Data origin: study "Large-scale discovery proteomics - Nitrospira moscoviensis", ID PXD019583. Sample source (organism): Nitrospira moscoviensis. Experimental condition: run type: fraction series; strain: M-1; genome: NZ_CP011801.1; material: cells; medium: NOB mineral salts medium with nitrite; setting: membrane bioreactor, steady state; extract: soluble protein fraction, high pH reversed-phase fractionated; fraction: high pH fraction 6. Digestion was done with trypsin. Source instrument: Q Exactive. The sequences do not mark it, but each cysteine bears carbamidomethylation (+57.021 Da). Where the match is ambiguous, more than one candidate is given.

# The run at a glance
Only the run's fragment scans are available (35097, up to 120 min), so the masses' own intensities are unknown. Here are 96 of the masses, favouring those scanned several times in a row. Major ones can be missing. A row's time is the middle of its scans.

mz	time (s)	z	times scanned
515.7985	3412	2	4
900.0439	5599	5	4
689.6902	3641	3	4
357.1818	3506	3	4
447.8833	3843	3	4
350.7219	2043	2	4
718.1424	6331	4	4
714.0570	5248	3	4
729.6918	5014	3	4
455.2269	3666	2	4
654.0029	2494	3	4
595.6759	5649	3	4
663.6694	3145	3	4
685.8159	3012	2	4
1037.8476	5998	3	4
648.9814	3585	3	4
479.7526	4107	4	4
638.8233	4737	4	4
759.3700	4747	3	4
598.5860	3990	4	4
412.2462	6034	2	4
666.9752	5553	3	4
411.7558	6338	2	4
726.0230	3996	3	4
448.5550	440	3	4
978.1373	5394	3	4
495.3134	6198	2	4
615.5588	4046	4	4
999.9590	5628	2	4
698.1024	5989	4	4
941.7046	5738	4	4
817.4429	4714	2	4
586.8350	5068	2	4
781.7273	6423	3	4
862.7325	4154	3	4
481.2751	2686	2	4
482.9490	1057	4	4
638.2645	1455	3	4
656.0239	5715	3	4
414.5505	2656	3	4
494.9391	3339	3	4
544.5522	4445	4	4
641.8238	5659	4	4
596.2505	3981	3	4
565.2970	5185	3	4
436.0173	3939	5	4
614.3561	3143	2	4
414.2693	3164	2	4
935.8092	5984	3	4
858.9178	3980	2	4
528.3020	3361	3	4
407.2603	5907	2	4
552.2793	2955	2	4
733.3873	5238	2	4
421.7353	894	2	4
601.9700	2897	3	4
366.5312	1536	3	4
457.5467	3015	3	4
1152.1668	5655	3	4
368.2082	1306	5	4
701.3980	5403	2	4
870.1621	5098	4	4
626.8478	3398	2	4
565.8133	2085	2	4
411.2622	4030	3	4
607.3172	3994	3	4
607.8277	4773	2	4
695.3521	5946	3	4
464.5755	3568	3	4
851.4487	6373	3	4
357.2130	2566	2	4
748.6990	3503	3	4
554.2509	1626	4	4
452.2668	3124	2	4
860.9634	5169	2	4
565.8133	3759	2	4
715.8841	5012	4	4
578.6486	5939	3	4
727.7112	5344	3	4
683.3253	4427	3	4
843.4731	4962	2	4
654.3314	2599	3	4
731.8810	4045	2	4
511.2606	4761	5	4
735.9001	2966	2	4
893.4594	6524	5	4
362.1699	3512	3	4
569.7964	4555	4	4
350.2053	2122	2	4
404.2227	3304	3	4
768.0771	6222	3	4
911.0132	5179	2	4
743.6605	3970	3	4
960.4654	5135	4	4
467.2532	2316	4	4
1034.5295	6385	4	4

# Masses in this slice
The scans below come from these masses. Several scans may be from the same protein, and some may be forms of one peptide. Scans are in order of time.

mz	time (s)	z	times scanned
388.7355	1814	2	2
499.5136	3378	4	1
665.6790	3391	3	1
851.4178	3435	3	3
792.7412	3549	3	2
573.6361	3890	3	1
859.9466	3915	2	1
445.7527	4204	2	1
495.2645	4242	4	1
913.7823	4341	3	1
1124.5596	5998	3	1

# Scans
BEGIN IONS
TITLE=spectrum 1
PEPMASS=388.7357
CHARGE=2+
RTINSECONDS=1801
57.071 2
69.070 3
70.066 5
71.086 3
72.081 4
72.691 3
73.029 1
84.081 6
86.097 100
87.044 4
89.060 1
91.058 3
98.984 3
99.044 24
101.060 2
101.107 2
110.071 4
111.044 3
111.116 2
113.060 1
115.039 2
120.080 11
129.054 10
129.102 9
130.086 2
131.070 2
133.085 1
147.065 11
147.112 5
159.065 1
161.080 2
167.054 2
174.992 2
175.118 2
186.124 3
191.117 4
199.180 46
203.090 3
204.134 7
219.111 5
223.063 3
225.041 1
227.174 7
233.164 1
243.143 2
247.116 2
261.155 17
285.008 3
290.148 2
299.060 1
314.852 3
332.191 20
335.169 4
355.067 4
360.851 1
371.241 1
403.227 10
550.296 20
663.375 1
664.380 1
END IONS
Identified fragments: 147.112 is y1, 204.134 is y2, 261.155 is y3, 332.191 is y4, 403.227 is y5, 550.296 is y6, 663.375 is y7, 227.174 is b2, 129.102 is y1-H2O, 130.086 is y1-NH3, 186.124 is y2-H2O, 243.143 is y3-H2O, 199.180 is a2, 191.117 is int(FA-CO), 219.111 is int(FA), 290.148 is int(FAA), 84.081 is immonium K-NH3, 86.097 is immonium L/I, 101.107 is immonium K, 120.080 is immonium F
Peptide call: LIFAAGGK (high, 95%)
Protein: Uncharacterized protein (NITMOv2_3860, A0A0K2GHZ6)

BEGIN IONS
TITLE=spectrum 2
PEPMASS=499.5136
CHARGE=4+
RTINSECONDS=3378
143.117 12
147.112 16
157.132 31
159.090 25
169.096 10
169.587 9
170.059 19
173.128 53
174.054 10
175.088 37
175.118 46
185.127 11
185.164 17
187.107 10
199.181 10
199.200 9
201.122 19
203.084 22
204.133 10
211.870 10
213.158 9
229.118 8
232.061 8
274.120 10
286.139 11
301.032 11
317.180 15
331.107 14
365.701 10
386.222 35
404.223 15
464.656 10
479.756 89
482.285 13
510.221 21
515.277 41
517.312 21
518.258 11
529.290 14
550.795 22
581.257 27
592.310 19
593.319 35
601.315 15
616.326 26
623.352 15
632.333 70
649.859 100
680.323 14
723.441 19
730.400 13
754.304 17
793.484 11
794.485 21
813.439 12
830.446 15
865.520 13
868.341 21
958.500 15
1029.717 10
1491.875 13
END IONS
Identified fragments: 147.112 is y1, 510.221 is y4, 581.257 is y5, 680.323 is y6, 185.127 is b2, 730.400 is b7, 365.701 is b7++, 958.500 is b9, 479.756 is b9++, 515.277 is b10++, 550.795 is b11++, 601.315 is b12++, 317.180 is y3-CH4SO, 616.326 is y6-CH4SO, 592.310 is b12-H2O++, 157.132 is a2
Peptide call: ALLHHSALDAATIVAESM(+15.99)K isolated at M+1 (very high, 99%)
Protein: ATP-dependent protease subunit HslV (hslV, A0A0K2G6S8)

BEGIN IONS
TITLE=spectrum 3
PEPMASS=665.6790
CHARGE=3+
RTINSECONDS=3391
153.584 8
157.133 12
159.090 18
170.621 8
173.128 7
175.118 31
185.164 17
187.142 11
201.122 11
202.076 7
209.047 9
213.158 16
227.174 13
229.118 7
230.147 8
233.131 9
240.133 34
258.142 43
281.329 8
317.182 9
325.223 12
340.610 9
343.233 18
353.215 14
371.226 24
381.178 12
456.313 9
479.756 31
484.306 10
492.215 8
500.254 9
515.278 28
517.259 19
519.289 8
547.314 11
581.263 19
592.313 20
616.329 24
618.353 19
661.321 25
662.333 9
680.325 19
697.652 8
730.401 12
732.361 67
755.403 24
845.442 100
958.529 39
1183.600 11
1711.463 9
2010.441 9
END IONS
Identified fragments: 381.178 is y3, 581.263 is y5, 680.325 is y6, 730.401 is b7, 958.529 is b9, 479.756 is b9++, 515.278 is b10++, 317.182 is y3-CH4SO, 492.215 is y4-H2O, 517.259 is y5-CH4SO, 616.329 is y6-CH4SO, 1183.600 is b12-H2O, 592.313 is b12-H2O++, 157.133 is a2
Peptide call: ALLHHSALDAATIVAESM(+15.99)K isolated at M+1 (high, 85%)
Protein: ATP-dependent protease subunit HslV (hslV, A0A0K2G6S8)

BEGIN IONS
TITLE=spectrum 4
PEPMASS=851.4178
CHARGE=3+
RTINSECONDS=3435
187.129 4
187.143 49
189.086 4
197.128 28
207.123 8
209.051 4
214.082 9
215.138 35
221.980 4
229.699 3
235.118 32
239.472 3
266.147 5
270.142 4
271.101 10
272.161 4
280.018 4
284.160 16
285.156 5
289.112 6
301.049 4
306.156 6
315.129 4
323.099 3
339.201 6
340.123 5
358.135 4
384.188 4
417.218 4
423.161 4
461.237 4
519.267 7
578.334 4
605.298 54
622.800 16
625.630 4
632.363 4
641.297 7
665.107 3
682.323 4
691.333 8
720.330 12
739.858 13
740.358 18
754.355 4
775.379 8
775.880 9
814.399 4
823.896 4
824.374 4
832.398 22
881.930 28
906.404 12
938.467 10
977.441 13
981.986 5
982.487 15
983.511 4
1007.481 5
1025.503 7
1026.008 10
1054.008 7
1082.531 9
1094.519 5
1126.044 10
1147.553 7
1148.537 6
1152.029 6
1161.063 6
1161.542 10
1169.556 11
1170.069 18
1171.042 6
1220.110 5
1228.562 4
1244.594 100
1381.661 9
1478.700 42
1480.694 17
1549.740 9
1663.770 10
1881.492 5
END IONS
Identified fragments: 417.218 is y3, 605.298 is y5, 720.330 is y6, 906.404 is y7, 977.441 is y8, 1147.553 is y10, 1244.594 is y11, 622.800 is y11++, 1381.661 is y12, 691.333 is y12++, 1478.700 is y13, 739.858 is y13++, 1549.740 is y14, 775.379 is y14++, 1663.770 is y15, 832.398 is y15++, 881.930 is y16++, 938.467 is y17++, 981.986 is y18++, 1025.503 is y19++, 1054.008 is y20++, 1082.531 is y21++, 1126.044 is y22++, 1169.556 is y23++, 215.138 is b2, 682.323 is y12-H2O++, 823.896 is y15-NH3++, 1161.063 is y23-NH3++, 197.128 is b2-H2O, 284.160 is b3-H2O, 187.143 is a2, 189.086 is int(TS), 207.123 is int(PH-CO), 235.118 is int(PH), 285.156 is int(VNA), 289.112 is int(SSGG), 306.156 is int(APH), 339.201 is int(PGLA), 740.358 is y13++ iso1, 775.880 is y14++ iso1, 1026.008 is y19++ iso1
Peptide call: ITSSGGSSIVNAPHPGLAWDSTNQR (very high, 99%)
Protein: Fibronectin type-III domain-containing protein (NITMOv2_3374, A0A0K2GFN6)

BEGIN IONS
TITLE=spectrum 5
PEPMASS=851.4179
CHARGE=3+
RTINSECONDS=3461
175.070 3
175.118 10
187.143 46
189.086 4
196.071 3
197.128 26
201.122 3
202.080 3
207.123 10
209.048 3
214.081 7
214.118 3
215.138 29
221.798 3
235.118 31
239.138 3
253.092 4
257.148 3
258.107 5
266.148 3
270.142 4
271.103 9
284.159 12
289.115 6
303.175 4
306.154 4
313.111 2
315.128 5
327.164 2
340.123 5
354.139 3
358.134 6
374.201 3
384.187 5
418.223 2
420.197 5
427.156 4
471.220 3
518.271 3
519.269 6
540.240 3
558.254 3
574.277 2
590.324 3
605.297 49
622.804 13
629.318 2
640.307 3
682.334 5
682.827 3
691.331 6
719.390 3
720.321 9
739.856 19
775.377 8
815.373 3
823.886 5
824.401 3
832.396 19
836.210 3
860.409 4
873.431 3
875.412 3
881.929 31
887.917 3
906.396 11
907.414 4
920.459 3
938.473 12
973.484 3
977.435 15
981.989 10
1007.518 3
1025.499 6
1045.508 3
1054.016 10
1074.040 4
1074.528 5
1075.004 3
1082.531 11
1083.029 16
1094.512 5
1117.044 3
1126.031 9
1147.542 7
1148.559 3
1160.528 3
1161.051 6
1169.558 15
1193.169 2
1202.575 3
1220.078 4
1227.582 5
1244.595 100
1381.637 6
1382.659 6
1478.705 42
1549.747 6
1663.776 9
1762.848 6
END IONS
The same precursor as scan 4 and at about the same time. Recurring here: that scan's y16++, y17++, y18++, y19++, y20++, y21++, y22++ and y23++.
Identified fragments: 175.118 is y1, 303.175 is y2, 518.271 is y4, 605.297 is y5, 720.321 is y6, 906.396 is y7, 977.435 is y8, 1147.542 is y10, 574.277 is y10++, 1244.595 is y11, 622.804 is y11++, 1381.637 is y12, 691.331 is y12++, 1478.705 is y13, 739.856 is y13++, 1549.747 is y14, 775.377 is y14++, 1663.776 is y15, 832.396 is y15++, 1762.848 is y16, 881.929 is y16++, 938.473 is y17++, 981.989 is y18++, 1025.499 is y19++, 1054.016 is y20++, 1082.531 is y21++, 1126.031 is y22++, 1169.558 is y23++, 1220.078 is y24++, 215.138 is b2, 1074.528 is b12, 1227.582 is y11-NH3, 682.334 is y12-H2O++, 682.827 is y12-NH3++, 823.886 is y15-NH3++, 873.431 is y16-NH3++, 973.484 is y18-NH3++, 1045.508 is y20-NH3++, 1161.051 is y23-NH3++, 197.128 is b2-H2O, 284.159 is b3-H2O, 187.143 is a2, 175.070 is int(SS), 189.086 is int(TS), 201.122 is int(SI), 202.080 is int(SGG), 207.123 is int(PH-CO), 214.118 is int(VN), 235.118 is int(PH), 289.115 is int(SSGG), 306.154 is int(APH), 420.197 is int(NAPH), 640.307 is int(PGLAWD), 1083.029 is y21++ iso1
Peptide call: ITSSGGSSIVNAPHPGLAWDSTNQR (very high, 99%)
Protein: Fibronectin type-III domain-containing protein (NITMOv2_3374, A0A0K2GFN6)

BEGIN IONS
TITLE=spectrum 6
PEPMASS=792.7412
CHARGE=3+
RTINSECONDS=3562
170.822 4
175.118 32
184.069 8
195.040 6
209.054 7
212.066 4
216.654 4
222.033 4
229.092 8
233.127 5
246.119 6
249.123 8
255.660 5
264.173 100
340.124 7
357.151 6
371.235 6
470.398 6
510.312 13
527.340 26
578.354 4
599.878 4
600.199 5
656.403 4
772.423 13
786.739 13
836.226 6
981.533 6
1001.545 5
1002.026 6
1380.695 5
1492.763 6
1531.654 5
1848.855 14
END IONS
Identified fragments: 175.118 is y1, 527.340 is y4, 264.173 is y4++, 981.533 is y17++, 229.092 is b2, 357.151 is b3, 510.312 is y4-NH3, 255.660 is y4-NH3++, 212.066 is b2-NH3, 340.124 is b3-NH3, 786.739 is parent-NH3+++
Peptide call: NNQGGGYRPFEVTTIVDPVRR isolated at M+1 (high, 90%)
Protein: Fibronectin type-III domain-containing protein (NITMOv2_3374, A0A0K2GFN6)

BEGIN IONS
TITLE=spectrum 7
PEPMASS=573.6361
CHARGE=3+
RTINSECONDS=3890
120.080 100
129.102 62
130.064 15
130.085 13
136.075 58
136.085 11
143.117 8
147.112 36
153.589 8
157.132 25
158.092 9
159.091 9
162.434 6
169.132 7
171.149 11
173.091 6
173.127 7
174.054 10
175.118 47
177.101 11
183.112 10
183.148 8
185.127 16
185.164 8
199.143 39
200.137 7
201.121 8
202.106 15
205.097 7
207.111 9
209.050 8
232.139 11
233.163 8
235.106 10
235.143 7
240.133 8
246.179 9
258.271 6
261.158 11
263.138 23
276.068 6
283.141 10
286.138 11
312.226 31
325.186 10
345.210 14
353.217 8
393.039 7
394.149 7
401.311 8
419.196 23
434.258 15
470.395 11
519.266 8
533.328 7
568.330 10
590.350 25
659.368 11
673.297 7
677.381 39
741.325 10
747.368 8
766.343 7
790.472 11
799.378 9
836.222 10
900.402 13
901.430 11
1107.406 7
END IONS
Identified fragments: 147.112 is y1, 434.258 is y4, 533.328 is y5, 590.350 is y6, 677.381 is y7, 790.472 is y8, 129.102 is y1-H2O, 130.085 is y1-NH3, 659.368 is y7-H2O, 741.325 is b7-H2O
Peptide call: MPVQDTSVALSGVSSLK (high, 90%)
Protein: Fibronectin type-III domain-containing protein (NITMOv2_3374, A0A0K2GFN6)

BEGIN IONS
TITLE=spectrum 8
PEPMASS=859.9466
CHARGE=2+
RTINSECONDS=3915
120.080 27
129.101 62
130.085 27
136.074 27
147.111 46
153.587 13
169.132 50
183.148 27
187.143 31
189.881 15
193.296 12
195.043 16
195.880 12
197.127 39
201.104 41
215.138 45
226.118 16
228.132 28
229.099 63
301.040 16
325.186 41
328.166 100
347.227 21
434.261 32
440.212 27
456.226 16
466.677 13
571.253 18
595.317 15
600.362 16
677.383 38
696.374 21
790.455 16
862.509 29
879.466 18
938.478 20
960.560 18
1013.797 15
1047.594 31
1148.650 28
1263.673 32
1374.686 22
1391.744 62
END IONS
The same neutral mass as scan 7, at another charge and at about the same time. Shared peaks include that scan's y1, y4, y7 and y8.
Identified fragments: 147.111 is y1, 347.227 is y3, 434.261 is y4, 677.383 is y7, 790.455 is y8, 960.560 is y10, 1047.594 is y11, 1148.650 is y12, 1263.673 is y13, 1391.744 is y14, 696.374 is y14++, 229.099 is b2, 328.166 is b3, 456.226 is b4, 571.253 is b5, 129.101 is y1-H2O, 130.085 is y1-NH3, 1374.686 is y14-NH3, 201.104 is a2, 169.132 is int(PV-CO), 197.127 is int(PV), 228.132 is int(VQ), 325.186 is int(PVQ), 440.212 is int(PVQD)
Peptide call: MPVQDTSVALSGVSSLK (very high, 99%)
Protein: Fibronectin type-III domain-containing protein (NITMOv2_3374, A0A0K2GFN6)

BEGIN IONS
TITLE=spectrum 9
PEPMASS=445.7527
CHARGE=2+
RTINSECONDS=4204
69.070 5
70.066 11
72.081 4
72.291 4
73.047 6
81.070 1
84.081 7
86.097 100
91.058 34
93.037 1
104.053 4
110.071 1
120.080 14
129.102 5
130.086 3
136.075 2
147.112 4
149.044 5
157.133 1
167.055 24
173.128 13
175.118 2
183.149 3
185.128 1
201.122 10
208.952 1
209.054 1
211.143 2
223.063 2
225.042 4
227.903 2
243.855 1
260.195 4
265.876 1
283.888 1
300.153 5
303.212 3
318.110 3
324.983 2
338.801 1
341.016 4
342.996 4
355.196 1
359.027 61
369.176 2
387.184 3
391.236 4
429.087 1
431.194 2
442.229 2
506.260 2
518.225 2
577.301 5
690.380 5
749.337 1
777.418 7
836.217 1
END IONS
Identified fragments: 147.112 is y1, 260.195 is y2, 391.236 is y3, 506.260 is y4, 577.301 is y5, 690.380 is y6, 777.418 is y7, 201.122 is b2, 129.102 is y1-H2O, 130.086 is y1-NH3, 173.128 is a2, 300.153 is int(LAD), 318.110 is int(ADM), 387.184 is int(SLAD), 431.194 is int(LADM), 84.081 is immonium K-NH3, 86.097 is immonium L/I, 104.053 is immonium M
Peptide call: ISLADMLK (very high, 99%)
Protein: J domain-containing protein (NITMOv2_2097, A0A0K2GCD5)

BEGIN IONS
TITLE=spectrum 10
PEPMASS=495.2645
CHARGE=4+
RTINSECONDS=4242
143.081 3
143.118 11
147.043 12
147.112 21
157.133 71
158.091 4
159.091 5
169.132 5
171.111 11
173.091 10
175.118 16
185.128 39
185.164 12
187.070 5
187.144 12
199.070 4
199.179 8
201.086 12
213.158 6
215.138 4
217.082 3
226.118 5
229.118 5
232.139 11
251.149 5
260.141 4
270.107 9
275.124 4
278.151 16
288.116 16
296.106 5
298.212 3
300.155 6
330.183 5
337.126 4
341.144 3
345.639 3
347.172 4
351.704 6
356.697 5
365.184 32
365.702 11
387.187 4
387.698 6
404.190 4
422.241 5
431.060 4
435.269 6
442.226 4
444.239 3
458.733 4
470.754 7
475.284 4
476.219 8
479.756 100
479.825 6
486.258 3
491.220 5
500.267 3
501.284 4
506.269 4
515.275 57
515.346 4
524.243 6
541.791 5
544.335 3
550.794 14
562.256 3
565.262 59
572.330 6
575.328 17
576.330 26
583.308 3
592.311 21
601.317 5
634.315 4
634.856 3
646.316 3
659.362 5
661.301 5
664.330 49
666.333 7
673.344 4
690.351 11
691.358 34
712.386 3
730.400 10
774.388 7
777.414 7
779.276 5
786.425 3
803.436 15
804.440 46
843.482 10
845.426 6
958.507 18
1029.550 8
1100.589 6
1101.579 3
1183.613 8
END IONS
Identified fragments: 147.112 is y1, 278.151 is y2, 365.184 is y3, 565.262 is y5, 664.330 is y6, 777.414 is y7, 185.128 is b2, 298.212 is b3, 435.269 is b4, 572.330 is b5, 659.362 is b6, 330.183 is b6++, 730.400 is b7, 365.702 is b7++, 843.482 is b8, 422.241 is b8++, 958.507 is b9, 479.756 is b9++, 1029.550 is b10, 515.275 is b10++, 1100.589 is b11, 550.794 is b11++, 601.317 is b12++, 260.141 is y2-H2O, 347.172 is y3-H2O, 476.219 is y4-H2O, 646.316 is y6-H2O, 712.386 is b7-H2O, 356.697 is b7-H2O++, 470.754 is b9-H2O++, 506.269 is b10-H2O++, 541.791 is b11-H2O++, 1183.613 is b12-H2O, 592.311 is b12-H2O++, 157.133 is a2, 544.335 is a5, 143.081 is int(AA), 143.118 is int(VA-CO), 171.111 is int(VA), 173.091 is int(AT), 185.164 is int(IV-CO), 187.070 is int(DA), 187.144 is int(TI-CO), 199.070 is int(ES-H2O), 201.086 is int(AE), 213.158 is int(IV), 215.138 is int(TI), 217.082 is int(ES), 229.118 is int(LD), 251.149 is int(LH), 270.107 is int(AES-H2O), 275.124 is int(HH), 288.116 is int(AES), 300.155 is int(ALD), 387.187 is int(SALD)
Peptide call: ALLHHSALDAATIVAESMK (very high, 99%)
Protein: ATP-dependent protease subunit HslV (hslV, A0A0K2G6S8)

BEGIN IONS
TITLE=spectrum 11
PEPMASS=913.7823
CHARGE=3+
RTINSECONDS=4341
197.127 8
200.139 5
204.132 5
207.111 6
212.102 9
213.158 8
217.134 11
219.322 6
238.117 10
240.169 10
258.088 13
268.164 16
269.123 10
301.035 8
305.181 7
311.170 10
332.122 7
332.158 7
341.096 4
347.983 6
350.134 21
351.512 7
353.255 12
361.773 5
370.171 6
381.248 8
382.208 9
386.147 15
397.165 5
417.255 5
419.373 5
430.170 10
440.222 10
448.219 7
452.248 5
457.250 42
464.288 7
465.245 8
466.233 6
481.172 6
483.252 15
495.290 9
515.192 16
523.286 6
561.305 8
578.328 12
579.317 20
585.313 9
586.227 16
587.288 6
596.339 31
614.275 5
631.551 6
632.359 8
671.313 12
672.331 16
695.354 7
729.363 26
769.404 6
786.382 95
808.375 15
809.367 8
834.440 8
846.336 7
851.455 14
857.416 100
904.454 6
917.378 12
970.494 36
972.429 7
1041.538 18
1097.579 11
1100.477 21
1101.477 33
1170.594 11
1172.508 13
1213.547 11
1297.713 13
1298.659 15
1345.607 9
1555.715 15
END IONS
Identified fragments: 457.250 is y4, 585.313 is y5, 672.331 is y6, 729.363 is y7, 786.382 is y8, 857.416 is y9, 970.494 is y10, 1041.538 is y11, 1170.594 is y12, 1298.659 is y13, 1555.715 is y15, 483.252 is b5, 596.339 is b6, 851.455 is b9, 440.222 is y4-NH3, 197.127 is b2-H2O, 311.170 is b3-H2O, 465.245 is b5-H2O, 466.233 is b5-NH3, 578.328 is b6-H2O, 579.317 is b6-NH3, 834.440 is b9-NH3, 212.102 is int(NP), 258.088 is int(PC), 268.164 is int(PGL), 269.123 is int(NPG), 332.158 is int(PFS), 370.171 is int(TNPG), 382.208 is int(NPGL), 386.147 is int(PCQ), 452.248 is int(PGLPS), 515.192 is int(PCQE), 523.286 is int(PGLPSA), 586.227 is int(PCQEA)
Peptide call: ITNPGLPSAPFSPCQEAIAGGSQPNAR isolated at M+2 (very high, 99%)
Protein: Fibronectin type-III domain-containing protein (NITMOv2_3374, A0A0K2GFN6)

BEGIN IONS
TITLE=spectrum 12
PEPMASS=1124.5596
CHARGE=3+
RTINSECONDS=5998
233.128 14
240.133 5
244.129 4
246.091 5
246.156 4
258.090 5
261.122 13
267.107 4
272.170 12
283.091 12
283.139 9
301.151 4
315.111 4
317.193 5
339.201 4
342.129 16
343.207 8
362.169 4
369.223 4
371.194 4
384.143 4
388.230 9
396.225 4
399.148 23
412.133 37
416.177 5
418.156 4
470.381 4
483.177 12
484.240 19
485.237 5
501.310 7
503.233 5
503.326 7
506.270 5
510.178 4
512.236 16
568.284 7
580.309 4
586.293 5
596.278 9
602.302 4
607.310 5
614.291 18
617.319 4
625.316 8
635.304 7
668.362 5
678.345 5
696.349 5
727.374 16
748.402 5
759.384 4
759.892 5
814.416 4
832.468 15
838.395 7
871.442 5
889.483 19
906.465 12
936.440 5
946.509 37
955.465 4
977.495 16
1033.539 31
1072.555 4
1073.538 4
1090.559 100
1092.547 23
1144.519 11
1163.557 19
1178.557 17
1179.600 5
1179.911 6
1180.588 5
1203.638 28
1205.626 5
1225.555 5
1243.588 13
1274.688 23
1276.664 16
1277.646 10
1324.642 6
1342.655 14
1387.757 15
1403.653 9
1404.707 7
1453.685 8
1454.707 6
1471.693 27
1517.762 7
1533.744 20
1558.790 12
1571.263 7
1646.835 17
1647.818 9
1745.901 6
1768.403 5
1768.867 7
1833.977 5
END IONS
Identified fragments: 246.156 is y2, 317.193 is y3, 388.230 is y4, 501.310 is y5, 832.468 is y8, 889.483 is y9, 946.509 is y10, 1033.539 is y11, 1090.559 is y12, 1203.638 is y13, 1274.688 is y14, 1387.757 is y15, 267.107 is b2, 614.291 is b5, 727.374 is b6, 814.416 is b7, 1144.519 is b11, 1243.588 is b12, 1342.655 is b13, 1471.693 is b14, 1072.555 is y12-H2O, 1073.538 is y12-NH3, 596.278 is b5-H2O, 1324.642 is b13-H2O, 1453.685 is b14-H2O, 586.293 is a5, 233.128 is int(PY-CO), 261.122 is int(PY), 342.129 is int(PED), 399.148 is int(PEDG), 512.236 is int(PEDGI), 625.316 is int(PEDGIL)
Peptide call: EHSFIISGTGDVVEPEDGILAIGSGGPYALAAAR isolated at M+2 (high, 90%)
Protein: ATP-dependent protease subunit HslV (hslV, A0A0K2G6S8)

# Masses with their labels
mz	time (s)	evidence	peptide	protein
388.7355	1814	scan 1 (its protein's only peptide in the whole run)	LIFAAGGK	Uncharacterized protein (A0A0K2GHZ6) (rests on one peptide)
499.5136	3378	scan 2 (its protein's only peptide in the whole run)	ALLHHSALDAATIVAESM(+15.99)K isolated at M+1	hslV (rests on one peptide)
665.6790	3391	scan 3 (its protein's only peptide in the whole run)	ALLHHSALDAATIVAESM(+15.99)K isolated at M+1	hslV (rests on one peptide)
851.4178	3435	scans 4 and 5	ITSSGGSSIVNAPHPGLAWDSTNQR	Fibronectin type-III domain-containing protein (A0A0K2GFN6)
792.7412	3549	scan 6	NNQGGGYRPFEVTTIVDPVRR isolated at M+1	Fibronectin type-III domain-containing protein (A0A0K2GFN6)
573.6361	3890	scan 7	MPVQDTSVALSGVSSLK	Fibronectin type-III domain-containing protein (A0A0K2GFN6)
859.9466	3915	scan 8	MPVQDTSVALSGVSSLK	Fibronectin type-III domain-containing protein (A0A0K2GFN6)
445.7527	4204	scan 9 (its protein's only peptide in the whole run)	ISLADMLK	J domain-containing protein (A0A0K2GCD5) (rests on one peptide)
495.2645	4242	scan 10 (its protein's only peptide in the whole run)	ALLHHSALDAATIVAESMK	hslV (rests on one peptide)
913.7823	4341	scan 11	ITNPGLPSAPFSPCQEAIAGGSQPNAR isolated at M+2	Fibronectin type-III domain-containing protein (A0A0K2GFN6)
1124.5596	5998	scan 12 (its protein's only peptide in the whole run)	EHSFIISGTGDVVEPEDGILAIGSGGPYALAAAR isolated at M+2	hslV (rests on one peptide)

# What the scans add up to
- Scans 2, 3, 10 and 12: 2 peptides of ATP-dependent protease subunit HslV (hslV, A0A0K2G6S8). These scans cover residues 106-158 of its 178 residues.
- Scans 4, 5, 6, 7, 8 and 11: 4 peptides of Fibronectin type-III domain-containing protein (NITMOv2_3374, A0A0K2GFN6). These scans cover residues 109-135, 233-253, 286-310 and 521-537 of its 779 residues.